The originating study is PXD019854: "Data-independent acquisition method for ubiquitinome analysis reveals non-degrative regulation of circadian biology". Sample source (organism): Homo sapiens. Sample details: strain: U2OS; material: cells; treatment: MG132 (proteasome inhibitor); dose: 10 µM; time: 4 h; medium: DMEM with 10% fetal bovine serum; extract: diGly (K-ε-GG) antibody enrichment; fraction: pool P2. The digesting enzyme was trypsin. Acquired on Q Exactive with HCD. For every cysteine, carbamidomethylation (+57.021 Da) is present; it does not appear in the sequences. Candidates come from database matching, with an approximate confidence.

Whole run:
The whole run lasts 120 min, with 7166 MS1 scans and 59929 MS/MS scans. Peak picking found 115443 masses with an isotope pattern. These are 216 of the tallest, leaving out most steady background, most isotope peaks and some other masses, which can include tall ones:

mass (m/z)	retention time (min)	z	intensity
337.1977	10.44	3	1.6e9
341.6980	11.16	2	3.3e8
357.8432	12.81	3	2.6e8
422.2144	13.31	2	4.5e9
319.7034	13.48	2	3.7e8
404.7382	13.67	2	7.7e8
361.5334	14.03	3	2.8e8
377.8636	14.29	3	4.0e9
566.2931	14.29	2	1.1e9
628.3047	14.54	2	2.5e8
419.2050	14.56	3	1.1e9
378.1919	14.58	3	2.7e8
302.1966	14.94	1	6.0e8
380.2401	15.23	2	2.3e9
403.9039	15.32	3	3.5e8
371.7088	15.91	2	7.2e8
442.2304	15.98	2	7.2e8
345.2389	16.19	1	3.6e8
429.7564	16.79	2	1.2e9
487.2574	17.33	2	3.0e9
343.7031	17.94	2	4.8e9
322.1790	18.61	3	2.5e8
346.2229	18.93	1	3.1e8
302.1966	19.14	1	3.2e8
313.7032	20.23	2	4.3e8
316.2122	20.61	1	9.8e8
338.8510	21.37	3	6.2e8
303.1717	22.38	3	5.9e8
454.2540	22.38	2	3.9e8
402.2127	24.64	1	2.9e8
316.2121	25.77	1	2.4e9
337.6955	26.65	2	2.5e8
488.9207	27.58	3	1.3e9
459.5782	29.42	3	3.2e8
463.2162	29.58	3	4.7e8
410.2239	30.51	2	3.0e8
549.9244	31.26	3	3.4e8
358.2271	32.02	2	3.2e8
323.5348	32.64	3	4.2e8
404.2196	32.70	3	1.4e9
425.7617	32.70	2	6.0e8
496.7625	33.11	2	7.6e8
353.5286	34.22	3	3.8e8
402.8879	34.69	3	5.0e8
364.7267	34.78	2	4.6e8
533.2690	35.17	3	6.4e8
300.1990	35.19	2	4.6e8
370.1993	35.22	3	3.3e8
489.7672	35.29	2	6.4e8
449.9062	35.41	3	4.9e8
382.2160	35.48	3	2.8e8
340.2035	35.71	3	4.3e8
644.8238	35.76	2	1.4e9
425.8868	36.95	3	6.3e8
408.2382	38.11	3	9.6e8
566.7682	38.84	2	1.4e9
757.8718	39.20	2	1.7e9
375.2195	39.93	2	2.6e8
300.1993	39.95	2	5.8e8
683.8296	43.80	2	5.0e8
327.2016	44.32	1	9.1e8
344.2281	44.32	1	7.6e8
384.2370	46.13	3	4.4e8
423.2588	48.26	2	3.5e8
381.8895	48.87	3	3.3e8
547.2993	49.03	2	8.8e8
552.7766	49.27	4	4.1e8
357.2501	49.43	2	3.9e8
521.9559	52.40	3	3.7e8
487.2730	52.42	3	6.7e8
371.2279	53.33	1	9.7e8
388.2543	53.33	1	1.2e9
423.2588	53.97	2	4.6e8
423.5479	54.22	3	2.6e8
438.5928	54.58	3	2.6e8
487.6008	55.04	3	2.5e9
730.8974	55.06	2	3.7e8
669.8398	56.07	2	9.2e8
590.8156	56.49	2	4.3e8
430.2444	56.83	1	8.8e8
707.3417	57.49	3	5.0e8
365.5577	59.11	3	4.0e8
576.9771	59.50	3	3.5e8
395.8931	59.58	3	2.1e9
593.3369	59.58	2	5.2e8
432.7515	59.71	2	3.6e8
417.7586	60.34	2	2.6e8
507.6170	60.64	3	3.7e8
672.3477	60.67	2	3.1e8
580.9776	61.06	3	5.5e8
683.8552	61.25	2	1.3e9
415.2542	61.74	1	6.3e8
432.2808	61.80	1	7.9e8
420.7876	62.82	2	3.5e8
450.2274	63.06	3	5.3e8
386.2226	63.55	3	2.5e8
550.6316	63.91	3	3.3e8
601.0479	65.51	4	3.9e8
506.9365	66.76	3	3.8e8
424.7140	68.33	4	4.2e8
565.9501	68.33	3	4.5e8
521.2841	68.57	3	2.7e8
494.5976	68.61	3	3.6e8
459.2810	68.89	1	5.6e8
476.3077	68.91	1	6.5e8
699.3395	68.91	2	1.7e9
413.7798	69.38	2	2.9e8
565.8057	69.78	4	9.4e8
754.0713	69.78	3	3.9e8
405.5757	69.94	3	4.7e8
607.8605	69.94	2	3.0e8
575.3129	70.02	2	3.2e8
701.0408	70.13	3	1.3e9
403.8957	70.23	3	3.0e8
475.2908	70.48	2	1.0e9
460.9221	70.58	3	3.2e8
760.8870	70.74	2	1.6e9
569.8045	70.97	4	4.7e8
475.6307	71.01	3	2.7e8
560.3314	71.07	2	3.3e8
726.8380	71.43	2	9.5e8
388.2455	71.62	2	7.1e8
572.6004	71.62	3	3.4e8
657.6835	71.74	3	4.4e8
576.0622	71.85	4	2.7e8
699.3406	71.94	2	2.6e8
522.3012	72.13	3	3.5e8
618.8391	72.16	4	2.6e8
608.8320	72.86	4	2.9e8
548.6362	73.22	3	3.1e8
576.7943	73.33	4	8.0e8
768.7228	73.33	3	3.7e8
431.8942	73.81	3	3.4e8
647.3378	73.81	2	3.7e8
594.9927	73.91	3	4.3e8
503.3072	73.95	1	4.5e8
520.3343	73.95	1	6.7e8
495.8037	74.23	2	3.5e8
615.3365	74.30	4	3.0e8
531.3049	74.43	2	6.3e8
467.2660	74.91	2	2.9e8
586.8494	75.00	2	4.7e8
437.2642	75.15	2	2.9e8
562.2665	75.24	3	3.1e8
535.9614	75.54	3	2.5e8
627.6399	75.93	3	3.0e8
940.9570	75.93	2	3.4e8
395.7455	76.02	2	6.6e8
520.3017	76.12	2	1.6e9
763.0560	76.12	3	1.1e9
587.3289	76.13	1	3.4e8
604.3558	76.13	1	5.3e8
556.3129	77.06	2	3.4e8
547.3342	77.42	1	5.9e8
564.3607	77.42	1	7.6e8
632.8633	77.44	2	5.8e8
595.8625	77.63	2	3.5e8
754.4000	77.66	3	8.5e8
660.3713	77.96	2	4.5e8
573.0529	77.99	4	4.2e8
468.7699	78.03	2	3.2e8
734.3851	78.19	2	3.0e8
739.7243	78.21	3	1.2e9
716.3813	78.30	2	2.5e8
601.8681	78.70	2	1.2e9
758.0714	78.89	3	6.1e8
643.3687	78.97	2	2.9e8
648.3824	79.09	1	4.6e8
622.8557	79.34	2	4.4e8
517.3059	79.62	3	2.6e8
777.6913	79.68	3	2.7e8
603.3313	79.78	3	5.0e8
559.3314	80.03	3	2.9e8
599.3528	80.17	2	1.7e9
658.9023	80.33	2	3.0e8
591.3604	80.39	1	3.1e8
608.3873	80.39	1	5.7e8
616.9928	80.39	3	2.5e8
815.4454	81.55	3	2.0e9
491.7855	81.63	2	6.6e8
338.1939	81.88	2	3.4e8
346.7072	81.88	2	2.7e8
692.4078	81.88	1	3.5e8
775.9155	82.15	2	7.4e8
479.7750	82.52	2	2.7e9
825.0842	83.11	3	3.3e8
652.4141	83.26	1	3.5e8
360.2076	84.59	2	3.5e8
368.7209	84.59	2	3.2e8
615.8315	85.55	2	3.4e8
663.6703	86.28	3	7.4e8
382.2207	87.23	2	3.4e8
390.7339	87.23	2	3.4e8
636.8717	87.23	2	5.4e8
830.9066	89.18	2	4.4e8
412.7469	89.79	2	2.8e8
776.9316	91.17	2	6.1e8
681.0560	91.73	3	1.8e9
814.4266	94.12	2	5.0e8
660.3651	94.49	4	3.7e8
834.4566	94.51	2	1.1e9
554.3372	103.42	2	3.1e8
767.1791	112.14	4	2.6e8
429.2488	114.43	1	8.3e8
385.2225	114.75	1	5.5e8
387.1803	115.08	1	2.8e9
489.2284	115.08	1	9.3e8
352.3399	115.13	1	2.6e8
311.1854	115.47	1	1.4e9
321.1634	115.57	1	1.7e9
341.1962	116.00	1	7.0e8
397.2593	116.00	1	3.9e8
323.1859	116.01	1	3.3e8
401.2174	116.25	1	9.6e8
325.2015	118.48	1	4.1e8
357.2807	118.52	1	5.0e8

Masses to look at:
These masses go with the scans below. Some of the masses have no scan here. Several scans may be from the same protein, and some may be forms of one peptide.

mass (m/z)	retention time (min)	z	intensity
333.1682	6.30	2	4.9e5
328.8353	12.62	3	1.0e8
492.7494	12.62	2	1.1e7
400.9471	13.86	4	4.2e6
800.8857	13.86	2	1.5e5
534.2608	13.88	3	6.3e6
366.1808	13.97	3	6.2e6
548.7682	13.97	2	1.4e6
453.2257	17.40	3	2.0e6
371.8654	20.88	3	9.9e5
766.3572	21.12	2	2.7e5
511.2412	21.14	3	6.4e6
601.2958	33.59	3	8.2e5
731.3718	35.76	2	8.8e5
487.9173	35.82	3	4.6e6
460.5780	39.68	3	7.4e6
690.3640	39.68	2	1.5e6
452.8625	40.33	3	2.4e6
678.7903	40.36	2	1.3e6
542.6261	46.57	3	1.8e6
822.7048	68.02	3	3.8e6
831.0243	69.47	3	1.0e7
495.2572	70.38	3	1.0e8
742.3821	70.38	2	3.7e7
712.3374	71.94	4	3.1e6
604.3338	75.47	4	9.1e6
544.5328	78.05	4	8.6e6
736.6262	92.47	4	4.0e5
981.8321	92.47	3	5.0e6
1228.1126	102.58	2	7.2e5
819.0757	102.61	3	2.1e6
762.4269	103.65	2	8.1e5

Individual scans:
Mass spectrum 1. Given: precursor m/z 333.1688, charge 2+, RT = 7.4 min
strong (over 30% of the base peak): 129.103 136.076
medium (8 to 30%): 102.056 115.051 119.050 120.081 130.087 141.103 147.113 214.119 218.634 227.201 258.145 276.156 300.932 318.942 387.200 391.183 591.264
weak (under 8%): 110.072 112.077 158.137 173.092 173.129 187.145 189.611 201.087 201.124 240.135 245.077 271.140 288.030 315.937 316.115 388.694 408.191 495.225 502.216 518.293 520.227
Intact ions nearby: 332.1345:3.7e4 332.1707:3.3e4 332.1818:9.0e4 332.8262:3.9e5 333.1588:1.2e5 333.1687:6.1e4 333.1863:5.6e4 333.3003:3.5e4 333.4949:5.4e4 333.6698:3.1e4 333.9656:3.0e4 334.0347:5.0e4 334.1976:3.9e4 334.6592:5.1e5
Fragment assignments: 147.11 y1 +K | 495.23 y5 | 129.10 y1-H2O | 130.09 y1-NH3
Likeliest peptide: GIGSGM[Oxidation]K [high, 90%]
From: Ephrin type-A receptor 4 (EPHA4, P54764)

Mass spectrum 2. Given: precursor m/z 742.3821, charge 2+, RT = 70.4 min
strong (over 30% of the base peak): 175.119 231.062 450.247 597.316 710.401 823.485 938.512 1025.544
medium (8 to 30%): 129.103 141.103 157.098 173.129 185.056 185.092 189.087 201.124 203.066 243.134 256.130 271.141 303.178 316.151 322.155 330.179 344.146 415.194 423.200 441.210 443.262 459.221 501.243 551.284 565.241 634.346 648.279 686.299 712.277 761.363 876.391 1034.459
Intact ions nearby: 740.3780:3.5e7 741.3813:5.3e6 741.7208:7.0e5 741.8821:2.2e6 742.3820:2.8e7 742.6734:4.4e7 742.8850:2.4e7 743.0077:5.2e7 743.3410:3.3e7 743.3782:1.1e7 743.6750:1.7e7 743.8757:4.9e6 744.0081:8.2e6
Fragment assignments: 175.12 y1 +R | 303.18 y2 +Q | 450.25 y3 +F | 597.32 y4 +F | 710.40 y5 +I | 823.49 y6 +I | 938.51 y7 +D | 1025.54 y8 +S | 634.35 y9^2 +K[GG] | 459.22 b3 +DTK[GG] | 441.21 b3-H2O | 189.09 a2 | 185.06 int(SD-H2O) | 203.07 int(SD) | 316.15 int(SDI) | 330.18 int(K[GG]S)
Likeliest peptide: DTK[GG]SDIIFFQR [very high, 99%]
From: Interleukin-18 (IL18, Q14116)

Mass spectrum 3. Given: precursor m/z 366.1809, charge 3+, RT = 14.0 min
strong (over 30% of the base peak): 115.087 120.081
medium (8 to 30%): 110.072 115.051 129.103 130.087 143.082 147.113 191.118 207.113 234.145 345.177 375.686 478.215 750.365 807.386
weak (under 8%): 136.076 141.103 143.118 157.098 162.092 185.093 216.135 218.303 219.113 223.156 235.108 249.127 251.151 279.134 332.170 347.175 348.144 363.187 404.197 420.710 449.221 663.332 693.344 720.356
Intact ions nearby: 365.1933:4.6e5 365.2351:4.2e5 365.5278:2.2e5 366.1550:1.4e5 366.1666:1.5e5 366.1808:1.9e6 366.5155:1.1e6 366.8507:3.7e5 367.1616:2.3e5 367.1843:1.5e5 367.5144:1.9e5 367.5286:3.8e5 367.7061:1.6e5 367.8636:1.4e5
Fragment assignments: 147.11 y1 +K | 234.15 y2 +S | 363.19 y3 +E | 478.22 y4 +D | 720.36 y5 +K[GG] | 807.39 y6 +S | 404.20 y6^2 | 143.08 b2 +AA | 129.10 y1-H2O | 130.09 y1-NH3 | 216.14 y2-H2O | 345.18 y3-H2O | 115.09 a2 | 191.12 int(AF-CO) | 207.11 int(FS-CO) | 219.11 int(AF) | 235.11 int(FS) | 120.08 Imm-F
Likeliest peptide: AAFSK[GG]DESK [very high, 99%]
From: Neural cell adhesion molecule 1 (NCAM1, P13591)

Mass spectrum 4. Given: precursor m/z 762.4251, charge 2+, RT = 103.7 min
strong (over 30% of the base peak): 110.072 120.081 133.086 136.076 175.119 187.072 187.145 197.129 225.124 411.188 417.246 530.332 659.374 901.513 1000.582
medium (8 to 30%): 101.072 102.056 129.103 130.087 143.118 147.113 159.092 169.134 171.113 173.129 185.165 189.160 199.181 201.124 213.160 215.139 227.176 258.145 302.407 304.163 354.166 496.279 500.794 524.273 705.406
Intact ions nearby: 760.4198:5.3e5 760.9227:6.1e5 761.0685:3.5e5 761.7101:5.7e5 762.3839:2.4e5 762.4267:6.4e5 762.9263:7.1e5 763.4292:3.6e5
Fragment assignments: 175.12 y1 +R | 304.16 y2 +E | 417.25 y3 +L | 530.33 y4 +L | 659.37 y5 +E | 901.51 y6 +K[GG] | 1000.58 y7 +V | 500.79 y7^2 | 225.12 b2 +[Gln->pyro-Glu]-QI | 354.17 b3 +E | 411.19 b4 +G | 524.27 b5 +L | 197.13 a2 | 496.28 a5 | 143.12 int(GL-CO) | 171.11 int(GL) | 185.17 int(LV-CO) | 187.07 int(EG) | 199.18 int(LL-CO) | 213.16 int(LV) | 227.18 int(LL) | 101.07 Imm-Q | 102.06 Imm-E
Likeliest peptide: [Gln->pyro-Glu]-QIEGLVK[GG]ELLER [very high, 99%]
From: Protein OS-9 (OS9, Q13438)

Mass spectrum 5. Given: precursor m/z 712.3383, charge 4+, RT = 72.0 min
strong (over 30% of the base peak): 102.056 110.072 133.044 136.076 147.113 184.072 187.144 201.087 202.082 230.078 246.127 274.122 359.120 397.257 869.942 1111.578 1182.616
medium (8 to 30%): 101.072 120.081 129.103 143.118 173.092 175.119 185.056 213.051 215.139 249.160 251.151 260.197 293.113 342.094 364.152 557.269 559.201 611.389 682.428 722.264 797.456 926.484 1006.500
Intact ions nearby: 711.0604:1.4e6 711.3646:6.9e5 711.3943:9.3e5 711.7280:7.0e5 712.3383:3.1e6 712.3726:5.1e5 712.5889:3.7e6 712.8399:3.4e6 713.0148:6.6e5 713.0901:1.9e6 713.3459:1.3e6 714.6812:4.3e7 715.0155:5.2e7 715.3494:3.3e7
Fragment assignments: 147.11 y1 +K | 260.20 y2 +L | 397.26 y3 +H | 611.39 y5 +TI | 682.43 y6 +A | 797.46 y7 +D | 1111.58 y10 +GEQ | 1182.62 y11 +A | 869.94 y15^2 | 926.48 y16^2 +I | 1006.50 y17^2 +C | 230.08 b2 +ND | 359.12 b3 +E | 559.20 b5 +AE | 722.26 b6 +Y | 129.10 y1-H2O | 213.05 b2-NH3 | 342.09 b3-NH3 | 202.08 a2 | 173.09 int(AT) | 187.14 int(TI-CO) | 201.09 int(EA) | 215.14 int(TI) | 246.13 int(IC-CO) | 251.15 int(IH) | 274.12 int(IC) | 293.11 int(EY) | 364.15 int(AEY) | 557.27 int(AENK[GG]) | 101.07 Imm-Q | 102.06 Imm-E | 110.07 Imm-H | 133.04 Imm-C(cam) | 136.08 Imm-Y
Likeliest peptide: NDEAEYICIAENK[GG]AGEQDATIHLK [very high, 99%]
From: Neural cell adhesion molecule 1 (NCAM1, P13591)

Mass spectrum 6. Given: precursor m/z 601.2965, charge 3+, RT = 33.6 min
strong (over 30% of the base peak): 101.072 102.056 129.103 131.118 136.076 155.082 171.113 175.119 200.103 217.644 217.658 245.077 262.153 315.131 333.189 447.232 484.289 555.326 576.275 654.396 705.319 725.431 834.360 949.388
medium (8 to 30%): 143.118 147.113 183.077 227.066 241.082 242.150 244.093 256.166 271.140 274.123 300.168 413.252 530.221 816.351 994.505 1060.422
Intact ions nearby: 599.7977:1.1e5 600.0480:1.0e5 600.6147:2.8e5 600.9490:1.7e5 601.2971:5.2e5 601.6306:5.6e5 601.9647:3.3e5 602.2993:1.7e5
Fragment assignments: 175.12 y1 +R | 262.15 y2 +S | 333.19 y3 +A | 447.23 y4 +N | 576.28 y5 +E | 705.32 y6 +E | 834.36 y7 +E | 949.39 y8 +D | 300.17 b2 +GK[GG] | 413.25 b3 +L | 484.29 b4 +A | 555.33 b5 +A | 654.40 b6 +V | 725.43 b7 +A | 816.35 y7-H2O | 1060.42 y9-NH3 | 530.22 y9-H2O^2 | 143.12 int(AV-CO) | 171.11 int(AV) | 200.10 int(AQ) | 227.07 int(DE-H2O) | 242.15 int(AAV) | 244.09 int(QD) | 245.08 int(DE) | 256.17 int(LAA) | 315.13 int(AQD) | 101.07 Imm-Q | 102.06 Imm-E
Likeliest peptide: GK[GG]LAAVAQDEEENASR [very high, 99%]
From: RANBP2-like and GRIP domain-containing protein 5/6 (RGPD5, Q99666)

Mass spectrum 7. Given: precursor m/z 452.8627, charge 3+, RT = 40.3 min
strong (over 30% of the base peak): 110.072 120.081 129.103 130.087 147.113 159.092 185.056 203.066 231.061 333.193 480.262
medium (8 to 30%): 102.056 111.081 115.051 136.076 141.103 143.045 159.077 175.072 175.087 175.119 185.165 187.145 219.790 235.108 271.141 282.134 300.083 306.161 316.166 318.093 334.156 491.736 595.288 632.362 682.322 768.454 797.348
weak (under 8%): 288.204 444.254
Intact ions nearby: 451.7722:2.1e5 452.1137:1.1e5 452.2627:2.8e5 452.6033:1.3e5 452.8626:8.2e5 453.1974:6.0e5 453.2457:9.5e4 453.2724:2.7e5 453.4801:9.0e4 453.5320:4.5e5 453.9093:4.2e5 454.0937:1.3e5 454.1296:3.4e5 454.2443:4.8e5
Fragment assignments: 147.11 y1 +K | 333.19 y2 +W | 480.26 y3 +F | 595.29 y4 +D | 682.32 y5 +S | 797.35 y6 +D | 231.06 b2 +DD | 318.09 b3 +S | 129.10 y1-H2O | 130.09 y1-NH3 | 316.17 y2-NH3 | 300.08 b3-H2O | 203.07 a2 | 306.16 int(FW-CO) | 334.16 int(FW) | 120.08 Imm-F | 159.09 Imm-W
Likeliest peptide: DDSK[GG]DSDFWK [very high, 99%]
From: Protein OS-9 (OS9, Q13438)

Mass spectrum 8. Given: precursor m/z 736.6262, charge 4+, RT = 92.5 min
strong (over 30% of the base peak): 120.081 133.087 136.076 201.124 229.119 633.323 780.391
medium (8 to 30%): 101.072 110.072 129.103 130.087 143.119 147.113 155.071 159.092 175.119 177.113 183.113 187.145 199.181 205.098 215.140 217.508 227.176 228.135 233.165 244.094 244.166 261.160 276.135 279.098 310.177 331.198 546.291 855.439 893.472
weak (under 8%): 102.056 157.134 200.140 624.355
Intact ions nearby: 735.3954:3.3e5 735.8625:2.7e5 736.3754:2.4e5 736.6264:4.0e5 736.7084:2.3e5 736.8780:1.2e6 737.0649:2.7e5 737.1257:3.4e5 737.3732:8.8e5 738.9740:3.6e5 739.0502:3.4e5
Fragment assignments: 147.11 y1 +K | 244.17 y2 +P | 331.20 y3 +S | 546.29 y5 +SQ | 633.32 y6 +S | 780.39 y7 +F | 893.47 y8 +L | 229.12 b2 +EV | 129.10 y1-H2O | 130.09 y1-NH3 | 310.18 b3-H2O | 102.06 a1 | 201.12 a2 | 233.17 int(LF-CO) | 261.16 int(LF) | 279.10 int(YD) | 101.07 Imm-Q | 120.08 Imm-F | 136.08 Imm-Y
Likeliest peptide: EVVETFANK[GG]IGQSALYDALFSSQSPK [high, 90%]
From: RANBP2-like and GRIP domain-containing protein 5/6 (RGPD5, Q99666) (or a close relative)

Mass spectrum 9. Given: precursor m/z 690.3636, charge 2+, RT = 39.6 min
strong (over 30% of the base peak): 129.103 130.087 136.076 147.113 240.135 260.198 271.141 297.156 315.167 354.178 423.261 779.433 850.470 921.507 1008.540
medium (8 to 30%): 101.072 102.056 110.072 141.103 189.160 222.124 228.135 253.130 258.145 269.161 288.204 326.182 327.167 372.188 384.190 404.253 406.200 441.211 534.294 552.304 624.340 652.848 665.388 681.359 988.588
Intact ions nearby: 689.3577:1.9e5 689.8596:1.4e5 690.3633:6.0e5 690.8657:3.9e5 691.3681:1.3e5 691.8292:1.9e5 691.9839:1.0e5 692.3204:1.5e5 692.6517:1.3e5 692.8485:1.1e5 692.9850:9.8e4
Fragment assignments: 147.11 y1 +K | 260.20 y2 +L | 423.26 y3 +Y | 552.30 y4 +E | 665.39 y5 +L | 779.43 y6 +N | 850.47 y7 +A | 921.51 y8 +A | 1008.54 y9 +S | 372.19 b2 +EK[GG] | 129.10 y1-H2O | 130.09 y1-NH3 | 534.29 y4-H2O | 354.18 b2-H2O | 441.21 b3-H2O | 406.20 b7-NH3^2 | 102.06 a1 | 681.36 p-H2O^2 | 228.14 int(NL) | 136.08 Imm-Y
Likeliest peptide: EK[GG]SAANLEYLK [very high, 99%]
From: RANBP2-like and GRIP domain-containing protein 5/6 (RGPD5, Q99666) (or a close relative)

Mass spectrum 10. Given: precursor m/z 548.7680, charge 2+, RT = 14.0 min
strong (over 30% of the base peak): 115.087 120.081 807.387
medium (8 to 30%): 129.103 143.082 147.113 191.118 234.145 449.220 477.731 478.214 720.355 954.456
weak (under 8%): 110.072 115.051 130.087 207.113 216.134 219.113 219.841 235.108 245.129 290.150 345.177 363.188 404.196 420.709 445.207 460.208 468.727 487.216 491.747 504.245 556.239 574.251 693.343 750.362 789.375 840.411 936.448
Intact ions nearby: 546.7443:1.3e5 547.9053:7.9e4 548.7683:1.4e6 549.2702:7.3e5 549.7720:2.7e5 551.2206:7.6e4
Same neutral mass as scan 3, at another charge and at about the same time. Shared peaks include scan 3's b2, y1, y2, y3, y4, y5, y6 and y6^2.
Fragment assignments: 147.11 y1 +K | 234.15 y2 +S | 363.19 y3 +E | 478.21 y4 +D | 720.36 y5 +K[GG] | 807.39 y6 +S | 404.20 y6^2 | 954.46 y7 +F | 477.73 y7^2 | 143.08 b2 +AA | 290.15 b3 +F | 129.10 y1-H2O | 130.09 y1-NH3 | 216.13 y2-H2O | 345.18 y3-H2O | 460.21 y4-H2O | 789.38 y6-H2O | 936.45 y7-H2O | 468.73 y7-H2O^2 | 504.25 y8-H2O^2 | 115.09 a2 | 191.12 int(AF-CO) | 207.11 int(FS-CO) | 219.11 int(AF) | 235.11 int(FS) | 445.21 int(SK[GG]D) | 487.22 int(K[GG]DE) | 574.25 int(SK[GG]DE) | 120.08 Imm-F
Likeliest peptide: AAFSK[GG]DESK [very high, 99%]
From: Neural cell adhesion molecule 1 (NCAM1, P13591)

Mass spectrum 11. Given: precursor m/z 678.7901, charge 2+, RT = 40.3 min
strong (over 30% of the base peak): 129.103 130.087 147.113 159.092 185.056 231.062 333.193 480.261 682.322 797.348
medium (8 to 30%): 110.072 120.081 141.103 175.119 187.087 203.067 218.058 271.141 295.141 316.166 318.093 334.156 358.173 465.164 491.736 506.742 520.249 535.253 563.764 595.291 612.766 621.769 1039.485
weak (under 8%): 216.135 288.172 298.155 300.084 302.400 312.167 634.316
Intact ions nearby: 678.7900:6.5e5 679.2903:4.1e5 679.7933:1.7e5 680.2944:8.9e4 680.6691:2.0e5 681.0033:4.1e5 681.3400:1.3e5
The same neutral mass as scan 7, in a different charge state and at about the same time. Recurring here: that scan's b2, b3, y1, y2, y3, y4, y5 and y6.
Fragment assignments: 147.11 y1 +K | 333.19 y2 +W | 480.26 y3 +F | 595.29 y4 +D | 682.32 y5 +S | 797.35 y6 +D | 1039.49 y7 +K[GG] | 520.25 y7^2 | 563.76 y8^2 +S | 231.06 b2 +DD | 318.09 b3 +S | 129.10 y1-H2O | 130.09 y1-NH3 | 316.17 y2-NH3 | 612.77 y9-NH3^2 | 300.08 b3-H2O | 203.07 a2 | 334.16 int(FW) | 358.17 int(K[GG]D) | 465.16 int(DSDF) | 120.08 Imm-F | 159.09 Imm-W
Likeliest peptide: DDSK[GG]DSDFWK [very high, 99%]
From: Protein OS-9 (OS9, Q13438)

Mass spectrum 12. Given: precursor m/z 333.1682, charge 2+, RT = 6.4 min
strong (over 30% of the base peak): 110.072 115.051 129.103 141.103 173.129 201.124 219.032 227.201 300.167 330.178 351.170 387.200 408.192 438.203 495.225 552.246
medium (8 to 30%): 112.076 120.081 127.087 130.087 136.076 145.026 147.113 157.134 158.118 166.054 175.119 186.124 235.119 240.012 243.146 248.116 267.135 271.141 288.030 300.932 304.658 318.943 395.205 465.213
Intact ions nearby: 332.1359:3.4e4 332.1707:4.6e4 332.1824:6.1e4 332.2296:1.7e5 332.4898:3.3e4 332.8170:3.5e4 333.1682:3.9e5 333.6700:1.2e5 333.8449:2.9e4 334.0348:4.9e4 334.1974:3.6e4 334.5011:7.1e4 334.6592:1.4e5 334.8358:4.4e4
Fragment assignments: 147.11 y1 +K | 351.17 y3 +GM[Oxidation] | 438.20 y4 +S | 495.23 y5 +G | 248.12 y5^2 | 304.66 y6^2 +I | 129.10 y1-H2O | 130.09 y1-NH3
Likeliest peptide: GIGSGM[Oxidation]K [very high, 99%]
From: Ephrin type-A receptor 4 (EPHA4, P54764)

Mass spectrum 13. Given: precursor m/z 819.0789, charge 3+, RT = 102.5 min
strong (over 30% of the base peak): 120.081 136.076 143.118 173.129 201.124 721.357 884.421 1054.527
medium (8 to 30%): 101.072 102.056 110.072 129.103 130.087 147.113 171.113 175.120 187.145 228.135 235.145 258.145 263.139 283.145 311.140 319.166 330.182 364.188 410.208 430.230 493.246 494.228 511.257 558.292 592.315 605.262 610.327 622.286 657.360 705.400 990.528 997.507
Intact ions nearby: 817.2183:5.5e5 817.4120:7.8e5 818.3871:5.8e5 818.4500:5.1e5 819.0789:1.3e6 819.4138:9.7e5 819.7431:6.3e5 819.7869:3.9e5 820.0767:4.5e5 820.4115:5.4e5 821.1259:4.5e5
Fragment assignments: 147.11 y1 +K | 494.23 y4 +EM[Oxidation]A | 622.29 y5 +Q | 721.36 y6 +V | 884.42 y7 +Y | 997.51 y8 +I | 1054.53 y9 +G | 201.12 b2 +TV | 364.19 b3 +Y | 511.26 b4 +F | 610.33 b5 +V | 129.10 y1-H2O | 130.09 y1-NH3 | 430.23 y4-CH4SO | 558.29 y5-CH4SO | 605.26 y5-NH3 | 657.36 y6-CH4SO | 990.53 y9-CH4SO | 493.25 b4-H2O | 592.32 b5-H2O | 705.40 b6-H2O | 173.13 a2 | 143.12 int(IG-CO) | 171.11 int(IG) | 228.14 int(VQ) | 235.15 int(VY-CO) | 258.15 int(SIG) | 263.14 int(VY) | 283.15 int(YF-CO) | 311.14 int(YF) | 410.21 int(VYF) | 101.07 Imm-Q | 102.06 Imm-E | 120.08 Imm-F | 136.08 Imm-Y
Likeliest peptide: TVYFVLFDSESIGIYVQEM[Oxidation]AK [very high, 99%]
From: Core histone macro-H2A.1 (MACROH2A1, O75367)

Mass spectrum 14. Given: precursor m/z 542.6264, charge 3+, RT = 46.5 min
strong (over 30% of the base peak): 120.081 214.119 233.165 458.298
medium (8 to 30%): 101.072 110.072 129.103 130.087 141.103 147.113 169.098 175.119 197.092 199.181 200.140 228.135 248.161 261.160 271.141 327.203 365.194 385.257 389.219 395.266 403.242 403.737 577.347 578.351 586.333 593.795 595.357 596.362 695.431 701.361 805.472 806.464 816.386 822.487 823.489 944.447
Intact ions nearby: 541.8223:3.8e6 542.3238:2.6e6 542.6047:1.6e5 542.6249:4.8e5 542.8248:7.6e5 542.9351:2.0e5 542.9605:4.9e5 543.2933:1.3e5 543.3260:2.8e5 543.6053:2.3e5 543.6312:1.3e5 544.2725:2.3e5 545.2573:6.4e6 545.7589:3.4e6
Fragment assignments: 175.12 y1 +R | 385.26 y3 +PI | 586.33 y6 +GGS | 701.36 y7 +D | 816.39 y8 +D | 944.45 y9 +Q | 593.80 y10^2 +K[GG] | 214.12 b2 +VN | 327.20 b3 +L | 228.14 y4-NH3^2 | 197.09 b2-NH3 | 101.07 Imm-Q
Likeliest peptide: VNLIK[GG]QDDGGSPIR [very high, 99%]
From: Neural cell adhesion molecule 1 (NCAM1, P13591)
Probably co-isolated: FIQVHPITK (2+, m/z 541.82): 147.11 y1 | 248.16 y2 | 261.16 b2 | 389.22 b3 | 458.30 y4 | 595.36 y5 | 822.49 y7

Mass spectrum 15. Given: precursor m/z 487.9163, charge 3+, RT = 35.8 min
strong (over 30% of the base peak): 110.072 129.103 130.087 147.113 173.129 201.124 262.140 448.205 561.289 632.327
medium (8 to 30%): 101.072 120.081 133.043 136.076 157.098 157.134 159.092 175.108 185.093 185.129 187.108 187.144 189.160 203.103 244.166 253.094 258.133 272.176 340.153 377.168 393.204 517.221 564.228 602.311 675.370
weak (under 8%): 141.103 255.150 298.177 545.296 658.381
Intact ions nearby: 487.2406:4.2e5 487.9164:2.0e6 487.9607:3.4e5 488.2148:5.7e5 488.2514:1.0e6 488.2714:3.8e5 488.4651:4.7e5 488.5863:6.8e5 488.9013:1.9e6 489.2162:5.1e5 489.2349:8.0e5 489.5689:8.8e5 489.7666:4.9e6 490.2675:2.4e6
Fragment assignments: 147.11 y1 +K | 262.14 y2 +D | 377.17 y3 +D | 448.21 y4 +A | 561.29 y5 +L | 632.33 y6 +A | 201.12 b2 +TV | 129.10 y1-H2O | 130.09 y1-NH3 | 173.13 a2 | 157.13 int(LA-CO) | 185.13 int(LA) | 517.22 int(K[GG]NC) | 133.04 Imm-C(cam)
Likeliest peptide: TVK[GG]NCLALADDK [very high, 99%]
From: Core histone macro-H2A.1 (MACROH2A1, O75367)

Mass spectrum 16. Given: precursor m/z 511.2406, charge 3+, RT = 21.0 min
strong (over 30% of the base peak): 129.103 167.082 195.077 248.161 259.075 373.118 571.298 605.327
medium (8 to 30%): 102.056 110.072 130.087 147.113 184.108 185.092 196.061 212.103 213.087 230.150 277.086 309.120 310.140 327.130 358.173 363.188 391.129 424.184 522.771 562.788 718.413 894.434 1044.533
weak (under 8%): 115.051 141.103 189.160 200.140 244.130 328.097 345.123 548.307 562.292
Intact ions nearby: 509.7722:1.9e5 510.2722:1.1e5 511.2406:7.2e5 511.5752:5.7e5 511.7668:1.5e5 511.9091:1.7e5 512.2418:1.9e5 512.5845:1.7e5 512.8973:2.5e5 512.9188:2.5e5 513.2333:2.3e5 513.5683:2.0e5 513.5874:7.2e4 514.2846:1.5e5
Fragment assignments: 147.11 y1 +K | 248.16 y2 +T | 363.19 y3 +D | 605.33 y4 +K[GG] | 718.41 y5 +I | 1044.53 y8 +PDN | 522.77 y8^2 | 571.30 y9^2 +P | 277.09 b2 +EM[Oxidation] | 391.13 b3 +N | 129.10 y1-H2O | 130.09 y1-NH3 | 230.15 y2-H2O | 562.29 y9-H2O^2 | 562.79 y9-NH3^2 | 213.09 b2-CH4SO | 259.08 b2-H2O | 327.13 b3-CH4SO | 373.12 b3-H2O | 424.18 b4-CH4SO | 102.06 a1 | 184.11 int(NP-CO) | 212.10 int(NP) | 310.14 int(PPD) | 358.17 int(K[GG]D)
Likeliest peptide: EM[Oxidation]NPPDNIK[GG]DTK [very high, 99%]
From: Interleukin-18 (IL18, Q14116)

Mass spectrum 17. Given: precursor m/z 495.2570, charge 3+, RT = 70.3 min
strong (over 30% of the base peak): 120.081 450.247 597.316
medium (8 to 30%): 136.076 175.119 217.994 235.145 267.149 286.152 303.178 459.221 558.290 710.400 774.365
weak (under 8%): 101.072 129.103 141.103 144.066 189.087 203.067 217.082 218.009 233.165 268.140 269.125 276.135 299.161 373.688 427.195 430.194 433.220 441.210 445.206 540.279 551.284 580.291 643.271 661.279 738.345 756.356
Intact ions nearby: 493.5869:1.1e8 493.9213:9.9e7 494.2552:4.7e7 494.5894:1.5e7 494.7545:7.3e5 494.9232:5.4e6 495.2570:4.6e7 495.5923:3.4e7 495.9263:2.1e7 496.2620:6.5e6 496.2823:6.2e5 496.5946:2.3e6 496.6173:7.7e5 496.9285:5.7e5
Same neutral mass as scan 2, in a different charge state and at about the same time. Recurring here: that scan's b3, y1, y2, y3, y4 and y5.
Fragment assignments: 175.12 y1 +R | 303.18 y2 +Q | 450.25 y3 +F | 597.32 y4 +F | 299.16 y4^2 | 710.40 y5 +I | 217.08 b2 +DT | 459.22 b3 +K[GG] | 661.28 b5 +SD | 774.37 b6 +I | 286.15 y2-NH3 | 433.22 y3-NH3 | 580.29 y4-NH3 | 441.21 b3-H2O | 643.27 b5-H2O | 756.36 b6-H2O | 189.09 a2 | 203.07 int(SD) | 276.14 int(FQ) | 427.20 int(K[GG]SD-H2O) | 445.21 int(K[GG]SD) | 558.29 int(K[GG]SDI) | 101.07 Imm-Q | 120.08 Imm-F
Likeliest peptide: DTK[GG]SDIIFFQR [very high, 99%]
From: Interleukin-18 (IL18, Q14116)

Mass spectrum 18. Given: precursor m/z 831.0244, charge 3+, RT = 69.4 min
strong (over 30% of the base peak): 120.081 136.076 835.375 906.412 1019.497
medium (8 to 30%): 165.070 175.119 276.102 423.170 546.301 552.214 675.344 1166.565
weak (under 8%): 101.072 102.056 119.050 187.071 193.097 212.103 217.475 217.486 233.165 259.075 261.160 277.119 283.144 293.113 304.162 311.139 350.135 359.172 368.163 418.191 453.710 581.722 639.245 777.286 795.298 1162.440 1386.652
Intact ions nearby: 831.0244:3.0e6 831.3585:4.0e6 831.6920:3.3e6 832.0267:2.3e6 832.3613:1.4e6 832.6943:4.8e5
Fragment assignments: 175.12 y1 +R | 304.16 y2 +E | 546.30 y3 +K[GG] | 675.34 y4 +E | 835.38 y5 +C | 418.19 y5^2 | 906.41 y6 +A | 453.71 y6^2 | 1019.50 y7 +L | 1166.57 y8 +F | 1386.65 y10 +GY | 276.10 b2 +M[Oxidation]Q | 423.17 b3 +F | 552.21 b4 +E | 639.25 b5 +S | 1162.44 b10 | 212.10 b2-CH4SO | 259.08 b2-NH3 | 359.17 b3-CH4SO | 795.30 b7-H2O | 187.07 int(EG) | 233.17 int(FL-CO) | 261.16 int(FL) | 277.12 int(FE) | 283.14 int(YF-CO) | 293.11 int(YE) | 311.14 int(YF) | 350.14 int(YEG) | 368.16 int(GYF) | 101.07 Imm-Q | 102.06 Imm-E | 120.08 Imm-F | 136.08 Imm-Y
Likeliest peptide: M[Oxidation]QFESSSYEGYFLACEK[GG]ER [very high, 99%]
From: Interleukin-18 (IL18, Q14116)

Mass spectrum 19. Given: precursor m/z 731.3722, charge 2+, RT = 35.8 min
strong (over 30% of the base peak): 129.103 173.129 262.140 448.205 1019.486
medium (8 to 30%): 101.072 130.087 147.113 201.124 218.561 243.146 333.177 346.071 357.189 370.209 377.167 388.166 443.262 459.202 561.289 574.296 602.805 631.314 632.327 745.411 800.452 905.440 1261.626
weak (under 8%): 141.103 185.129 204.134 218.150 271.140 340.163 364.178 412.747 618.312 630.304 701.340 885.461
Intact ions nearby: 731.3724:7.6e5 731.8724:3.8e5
Same neutral mass as scan 15, in a different charge state and at about the same time. The peaks in common include scan 15's b2, y1, y2, y3, y4, y5 and y6.
Fragment assignments: 147.11 y1 +K | 262.14 y2 +D | 377.17 y3 +D | 448.21 y4 +A | 561.29 y5 +L | 632.33 y6 +A | 745.41 y7 +L | 905.44 y8 +C | 1019.49 y9 +N | 1261.63 y10 +K[GG] | 631.31 y10^2 | 201.12 b2 +TV | 443.26 b3 +K[GG] | 129.10 y1-H2O | 130.09 y1-NH3 | 173.13 a2 | 185.13 int(LA) | 357.19 int(K[GG]N) | 388.17 int(NCL) | 459.20 int(NCLA) | 630.30 int(K[GG]NCL)
Likeliest peptide: TVK[GG]NCLALADDK [very high, 99%]
From: Core histone macro-H2A.1 (MACROH2A1, O75367)

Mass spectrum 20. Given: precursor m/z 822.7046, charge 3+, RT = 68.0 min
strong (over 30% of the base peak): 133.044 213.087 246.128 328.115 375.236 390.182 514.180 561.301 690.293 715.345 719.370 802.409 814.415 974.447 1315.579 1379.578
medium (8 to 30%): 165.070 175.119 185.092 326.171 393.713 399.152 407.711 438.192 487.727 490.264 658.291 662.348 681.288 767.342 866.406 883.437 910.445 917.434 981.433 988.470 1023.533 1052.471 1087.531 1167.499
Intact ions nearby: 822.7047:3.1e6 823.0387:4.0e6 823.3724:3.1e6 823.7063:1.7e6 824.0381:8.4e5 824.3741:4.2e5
Fragment assignments: 175.12 y1 +R | 375.24 y3 +SL | 490.26 y4 +D | 561.30 y5 +A | 662.35 y6 +T | 719.37 y7 +G | 866.41 y8 +M[Oxidation] | 981.43 y9 +D | 1052.47 y10 +A | 1167.50 y11 +D | 1379.58 y13 +PD | 690.29 y13^2 | 390.18 b2 +M[Oxidation]K[GG] | 715.35 b5 +PDI | 814.42 b6 +V | 407.71 b6^2 | 974.45 b7 +C | 487.73 b7^2 | 1087.53 b8 +I | 802.41 y8-CH4SO | 917.43 y9-CH4SO | 988.47 y10-CH4SO | 1315.58 y13-CH4SO | 658.29 y13-CH4SO^2 | 681.29 y13-H2O^2 | 910.45 b7-CH4SO | 1023.53 b8-CH4SO | 185.09 int(PD-CO) | 213.09 int(PD) | 326.17 int(PDI) | 328.12 int(PDD) | 399.15 int(PDDA) | 514.18 int(PDDAD) | 133.04 Imm-C(cam)
Likeliest peptide: M[Oxidation]K[GG]PDIVCIPDDADM[Oxidation]GTADSLR [very high, 99%]
From: Translation initiation factor eIF2B subunit gamma (EIF2B3, Q9NR50)

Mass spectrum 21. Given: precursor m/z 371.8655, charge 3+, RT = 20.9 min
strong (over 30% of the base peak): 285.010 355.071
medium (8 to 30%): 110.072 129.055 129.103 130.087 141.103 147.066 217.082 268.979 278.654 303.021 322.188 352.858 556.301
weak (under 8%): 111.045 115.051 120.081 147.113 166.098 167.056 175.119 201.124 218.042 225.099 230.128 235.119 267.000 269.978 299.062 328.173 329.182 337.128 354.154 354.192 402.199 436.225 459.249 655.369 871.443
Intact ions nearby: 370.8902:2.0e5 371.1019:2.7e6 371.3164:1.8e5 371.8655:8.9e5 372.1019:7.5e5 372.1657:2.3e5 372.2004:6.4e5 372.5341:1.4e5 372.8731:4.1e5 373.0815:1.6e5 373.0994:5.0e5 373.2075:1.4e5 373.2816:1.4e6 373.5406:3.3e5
Fragment assignments: 175.12 y1 +R | 322.19 y2 +F | 459.25 y3 +H | 230.13 y3^2 | 556.30 y4 +P | 278.65 y4^2 | 655.37 y5 +V | 871.44 y7 +SE | 436.23 y7^2 | 328.17 b5^2 | 110.07 Imm-H | 120.08 Imm-F
Likeliest peptide: K[GG]SEVPHFR [very high, 99%]
From: Protein PHTF2 (PHTF2, Q8N3S3)

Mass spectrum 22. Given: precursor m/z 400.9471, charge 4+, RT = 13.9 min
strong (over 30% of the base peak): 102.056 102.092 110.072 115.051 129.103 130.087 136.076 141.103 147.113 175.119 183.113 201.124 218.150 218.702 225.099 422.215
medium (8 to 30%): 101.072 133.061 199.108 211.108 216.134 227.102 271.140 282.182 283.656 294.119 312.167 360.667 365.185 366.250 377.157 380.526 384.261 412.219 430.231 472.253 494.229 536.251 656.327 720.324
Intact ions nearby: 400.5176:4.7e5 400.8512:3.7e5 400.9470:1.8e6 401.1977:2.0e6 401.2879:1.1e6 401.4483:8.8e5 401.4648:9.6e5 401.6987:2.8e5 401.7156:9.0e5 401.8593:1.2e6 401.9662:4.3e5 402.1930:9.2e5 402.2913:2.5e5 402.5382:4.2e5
Fragment assignments: 147.11 y1 +K | 218.15 y2 +A | 365.19 y3 +M[Oxidation] | 494.23 y4 +E | 720.32 y6 +PE | 360.67 y6^2 | 129.10 y1-H2O | 130.09 y1-NH3 | 430.23 y4-CH4SO | 656.33 y6-CH4SO | 211.11 b2-H2O | 102.06 a1 | 201.12 a2 | 110.07 Imm-H
Likeliest peptide: EVVK[GG]SHSPEEM[Oxidation]AK [high, 90%]
From: Protein ABHD13 (ABHD13, Q7L211)

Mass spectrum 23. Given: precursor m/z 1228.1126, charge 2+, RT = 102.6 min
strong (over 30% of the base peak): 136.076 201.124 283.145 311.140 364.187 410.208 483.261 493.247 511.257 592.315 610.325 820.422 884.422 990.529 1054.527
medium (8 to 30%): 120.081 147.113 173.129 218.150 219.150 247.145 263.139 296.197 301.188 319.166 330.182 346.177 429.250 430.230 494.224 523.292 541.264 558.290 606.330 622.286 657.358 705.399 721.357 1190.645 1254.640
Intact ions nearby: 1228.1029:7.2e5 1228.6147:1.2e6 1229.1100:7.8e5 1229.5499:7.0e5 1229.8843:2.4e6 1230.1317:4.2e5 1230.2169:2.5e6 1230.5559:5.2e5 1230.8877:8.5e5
The same neutral mass as scan 13, at another charge and at about the same time. Recurring here: scan 13's b4, b5, y1, y4, y5, y6, y7 and y9.
Fragment assignments: 147.11 y1 +K | 218.15 y2 +A | 494.22 y4 +EM[Oxidation] | 622.29 y5 +Q | 721.36 y6 +V | 884.42 y7 +Y | 1054.53 y9 +GI | 1254.64 y11 +SI | 201.12 b2 +TV | 364.19 b3 +Y | 511.26 b4 +F | 610.33 b5 +V | 301.19 y3-CH4SO | 430.23 y4-CH4SO | 558.29 y5-CH4SO | 657.36 y6-CH4SO | 820.42 y7-CH4SO | 990.53 y9-CH4SO | 1190.65 y11-CH4SO | 346.18 b3-H2O | 493.25 b4-H2O | 592.32 b5-H2O | 705.40 b6-H2O | 173.13 a2 | 483.26 a4 | 219.15 int(FV-CO) | 247.15 int(FV) | 263.14 int(VY) | 283.15 int(YF-CO) | 311.14 int(YF) | 410.21 int(VYF) | 523.29 int(YFVL) | 120.08 Imm-F | 136.08 Imm-Y
Likeliest peptide: TVYFVLFDSESIGIYVQEM[Oxidation]AK [very high, 99%]
From: Core histone macro-H2A.1 (MACROH2A1, O75367)

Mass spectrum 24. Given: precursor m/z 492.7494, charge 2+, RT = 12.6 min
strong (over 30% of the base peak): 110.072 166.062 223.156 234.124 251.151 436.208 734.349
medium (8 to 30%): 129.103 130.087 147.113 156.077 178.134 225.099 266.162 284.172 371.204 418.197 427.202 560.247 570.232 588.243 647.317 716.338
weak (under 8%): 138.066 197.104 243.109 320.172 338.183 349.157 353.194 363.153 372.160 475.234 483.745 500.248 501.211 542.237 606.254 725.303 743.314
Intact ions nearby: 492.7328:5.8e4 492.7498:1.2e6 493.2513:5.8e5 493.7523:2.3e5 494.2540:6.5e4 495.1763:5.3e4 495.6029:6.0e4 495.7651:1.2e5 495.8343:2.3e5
Fragment assignments: 147.11 y1 +K | 284.17 y2 +H | 371.20 y3 +S | 500.25 y4 +E | 647.32 y5 +F | 734.35 y6 +S | 436.21 y7^2 +H | 251.15 b2 +LH | 338.18 b3 +S | 129.10 y1-H2O | 130.09 y1-NH3 | 266.16 y2-H2O | 353.19 y3-H2O | 716.34 y6-H2O | 427.20 y7-H2O^2 | 320.17 b3-H2O | 234.12 b4-H2O^2 | 223.16 a2 | 483.75 p-H2O^2 | 197.10 int(HS-CO) | 225.10 int(HS) | 501.21 int(HSFE) | 110.07 Imm-H
Likeliest peptide: LHSFESHK [very high, 99%]
From: Histone-binding protein RBBP4 (RBBP4, Q09028)

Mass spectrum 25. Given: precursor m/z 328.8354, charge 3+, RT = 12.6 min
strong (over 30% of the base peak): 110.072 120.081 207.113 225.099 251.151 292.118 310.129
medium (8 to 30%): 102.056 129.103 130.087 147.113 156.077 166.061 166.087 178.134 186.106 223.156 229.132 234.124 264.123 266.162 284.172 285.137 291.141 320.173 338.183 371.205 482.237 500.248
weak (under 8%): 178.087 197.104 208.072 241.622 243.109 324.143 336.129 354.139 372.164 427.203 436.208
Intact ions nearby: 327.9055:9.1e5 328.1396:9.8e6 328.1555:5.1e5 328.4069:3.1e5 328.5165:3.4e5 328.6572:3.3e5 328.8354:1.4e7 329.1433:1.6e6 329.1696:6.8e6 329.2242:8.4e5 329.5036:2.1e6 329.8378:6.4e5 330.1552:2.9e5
The same neutral mass as scan 24, in a different charge state and at about the same time. Recurring here: scan 24's b2, b3, y1, y2, y3, y4 and y7^2.
Fragment assignments: 147.11 y1 +K | 284.17 y2 +H | 371.21 y3 +S | 186.11 y3^2 | 500.25 y4 +E | 436.21 y7^2 +HSF | 291.14 y7^3 | 251.15 b2 +LH | 338.18 b3 +S | 129.10 y1-H2O | 130.09 y1-NH3 | 266.16 y2-H2O | 482.24 y4-H2O | 241.62 y4-H2O^2 | 427.20 y7-H2O^2 | 320.17 b3-H2O | 234.12 b4-H2O^2 | 223.16 a2 | 197.10 int(HS-CO) | 225.10 int(HS) | 336.13 int(ESH-H2O) | 354.14 int(ESH) | 102.06 Imm-E | 110.07 Imm-H | 120.08 Imm-F
Likeliest peptide: LHSFESHK [very high, 99%]
From: Histone-binding protein RBBP4 (RBBP4, Q09028)

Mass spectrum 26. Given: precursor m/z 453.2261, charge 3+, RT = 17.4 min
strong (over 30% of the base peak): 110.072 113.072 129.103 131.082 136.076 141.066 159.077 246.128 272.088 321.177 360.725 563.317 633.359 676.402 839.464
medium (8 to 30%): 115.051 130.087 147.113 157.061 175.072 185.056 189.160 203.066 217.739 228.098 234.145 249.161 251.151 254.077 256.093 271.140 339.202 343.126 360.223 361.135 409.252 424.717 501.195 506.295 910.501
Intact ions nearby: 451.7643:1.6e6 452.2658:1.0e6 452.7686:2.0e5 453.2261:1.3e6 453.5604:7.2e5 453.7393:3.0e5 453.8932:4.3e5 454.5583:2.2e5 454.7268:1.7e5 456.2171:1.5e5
Fragment assignments: 147.11 y1 +K | 234.15 y2 +S | 321.18 y3 +S | 563.32 y4 +K[GG] | 676.40 y5 +I | 839.46 y6 +Y | 910.50 y7 +A | 159.08 b2 +GT | 361.14 b4 +DS | 129.10 y1-H2O | 130.09 y1-NH3 | 141.07 b2-H2O | 256.09 b3-H2O | 343.13 b4-H2O | 501.20 b6-H2O | 131.08 a2 | 157.06 int(SS-H2O) | 175.07 int(SS) | 185.06 int(DS-H2O) | 203.07 int(DS) | 136.08 Imm-Y
Likeliest peptide: GTDSSAYIK[GG]SSK [very high, 99%]
From: UNC93-like protein MFSD11 (MFSD11, O43934)

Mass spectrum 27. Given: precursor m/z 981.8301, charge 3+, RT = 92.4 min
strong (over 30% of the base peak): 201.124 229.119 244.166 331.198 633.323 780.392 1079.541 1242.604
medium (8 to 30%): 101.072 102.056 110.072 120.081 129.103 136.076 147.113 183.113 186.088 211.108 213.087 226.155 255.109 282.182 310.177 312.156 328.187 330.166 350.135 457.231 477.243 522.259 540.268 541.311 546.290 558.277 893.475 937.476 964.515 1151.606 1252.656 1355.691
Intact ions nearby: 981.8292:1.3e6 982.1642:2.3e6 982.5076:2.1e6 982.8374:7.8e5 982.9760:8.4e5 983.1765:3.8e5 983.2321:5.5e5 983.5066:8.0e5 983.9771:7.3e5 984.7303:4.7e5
The same neutral mass as scan 8, in a different charge state and at about the same time. Recurring here: that scan's b2, y1, y2, y3, y5, y6, y7 and y8.
Fragment assignments: 147.11 y1 +K | 244.17 y2 +P | 331.20 y3 +S | 546.29 y5 +SQ | 633.32 y6 +S | 780.39 y7 +F | 893.48 y8 +L | 964.52 y9 +A | 1079.54 y10 +D | 540.27 y10^2 | 1242.60 y11 +Y | 1355.69 y12 +L | 229.12 b2 +EV | 328.19 b3 +V | 457.23 b4 +E | 558.28 b5 +T | 129.10 y1-H2O | 226.16 y2-H2O | 211.11 b2-H2O | 310.18 b3-H2O | 102.06 a1 | 201.12 a2 | 186.09 int(AN) | 312.16 int(VET-H2O) | 330.17 int(VET) | 350.14 int(YDA) | 541.31 int(ANK[GG]I) | 101.07 Imm-Q | 120.08 Imm-F | 136.08 Imm-Y
Likeliest peptide: EVVETFANK[GG]IGQSALYDALFSSQSPK [very high, 99%]
From: RANBP2-like and GRIP domain-containing protein 5/6 (RGPD5, Q99666) (or a close relative)

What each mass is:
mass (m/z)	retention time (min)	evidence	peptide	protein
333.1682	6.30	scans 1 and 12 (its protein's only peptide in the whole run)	GIGSGM[Oxidation]K	EPHA4 (rests on one peptide)
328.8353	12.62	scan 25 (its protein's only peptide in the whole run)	LHSFESHK	RBBP4 (rests on one peptide)
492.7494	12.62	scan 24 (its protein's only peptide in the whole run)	LHSFESHK	RBBP4 (rests on one peptide)
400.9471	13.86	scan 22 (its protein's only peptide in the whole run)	EVVK[GG]SHSPEEM[Oxidation]AK	ABHD13 (rests on one peptide)
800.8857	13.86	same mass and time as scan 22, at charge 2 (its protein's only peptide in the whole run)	EVVK[GG]SHSPEEM[Oxidation]AK	ABHD13 (rests on one peptide)
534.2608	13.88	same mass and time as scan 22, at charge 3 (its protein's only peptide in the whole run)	EVVK[GG]SHSPEEM[Oxidation]AK	ABHD13 (rests on one peptide)
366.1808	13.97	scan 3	AAFSK[GG]DESK	NCAM1
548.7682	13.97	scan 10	AAFSK[GG]DESK	NCAM1
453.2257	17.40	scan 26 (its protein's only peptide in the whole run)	GTDSSAYIK[GG]SSK	MFSD11 (rests on one peptide)
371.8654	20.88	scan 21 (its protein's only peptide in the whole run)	K[GG]SEVPHFR	PHTF2 (rests on one peptide)
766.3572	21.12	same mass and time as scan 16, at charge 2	EM[Oxidation]NPPDNIK[GG]DTK	IL18
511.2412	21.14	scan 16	EM[Oxidation]NPPDNIK[GG]DTK	IL18
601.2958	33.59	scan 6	GK[GG]LAAVAQDEEENASR	RGPD5
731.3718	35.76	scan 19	TVK[GG]NCLALADDK	MACROH2A1
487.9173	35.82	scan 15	TVK[GG]NCLALADDK	MACROH2A1
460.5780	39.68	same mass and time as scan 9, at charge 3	EK[GG]SAANLEYLK	RGPD5 (or a close relative)
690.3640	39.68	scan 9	EK[GG]SAANLEYLK	RGPD5 (or a close relative)
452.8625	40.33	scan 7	DDSK[GG]DSDFWK	OS9
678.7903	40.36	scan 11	DDSK[GG]DSDFWK	OS9
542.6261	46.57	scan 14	VNLIK[GG]QDDGGSPIR	NCAM1
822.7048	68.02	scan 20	M[Oxidation]K[GG]PDIVCIPDDADM[Oxidation]GTADSLR	EIF2B3
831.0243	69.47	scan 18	M[Oxidation]QFESSSYEGYFLACEK[GG]ER	IL18
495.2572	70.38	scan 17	DTK[GG]SDIIFFQR	IL18
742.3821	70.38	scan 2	DTK[GG]SDIIFFQR	IL18
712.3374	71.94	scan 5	NDEAEYICIAENK[GG]AGEQDATIHLK	NCAM1
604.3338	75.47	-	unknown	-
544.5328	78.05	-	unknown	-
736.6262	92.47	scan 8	EVVETFANK[GG]IGQSALYDALFSSQSPK	RGPD5 (or a close relative)
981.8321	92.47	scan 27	EVVETFANK[GG]IGQSALYDALFSSQSPK	RGPD5 (or a close relative)
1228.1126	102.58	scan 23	TVYFVLFDSESIGIYVQEM[Oxidation]AK	MACROH2A1
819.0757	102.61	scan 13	TVYFVLFDSESIGIYVQEM[Oxidation]AK	MACROH2A1
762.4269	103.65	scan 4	[Gln->pyro-Glu]-QIEGLVK[GG]ELLER	OS9

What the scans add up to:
- Scans 2, 16, 17 and 18: 3 peptides of Interleukin-18 (IL18, Q14116). These scans cover residues 121-140 and 149-167 of its 193 residues.
- Scans 3, 5, 10 and 14: 3 peptides of Neural cell adhesion molecule 1 (NCAM1, P13591). These scans cover residues 280-303, 630-643 and 777-785 of its 858 residues.
- Scans 4, 7 and 11: 2 peptides of Protein OS-9 (OS9, Q13438). These scans cover residues 304-313 and 571-582 of its 667 residues.
- Scans 6, 8, 9 and 27: 3 peptides of RANBP2-like and GRIP domain-containing protein 5/6 (RGPD5, Q99666). These scans cover residues 372-397, 1703-1713 and 1747-1762 of its 1765 residues. 2 of the peptides could also come from a close relative.
- Scans 13, 15, 19 and 23: 2 peptides of Core histone macro-H2A.1 (MACROH2A1, O75367). These scans cover residues 290-301 and 345-365 of its 369 residues.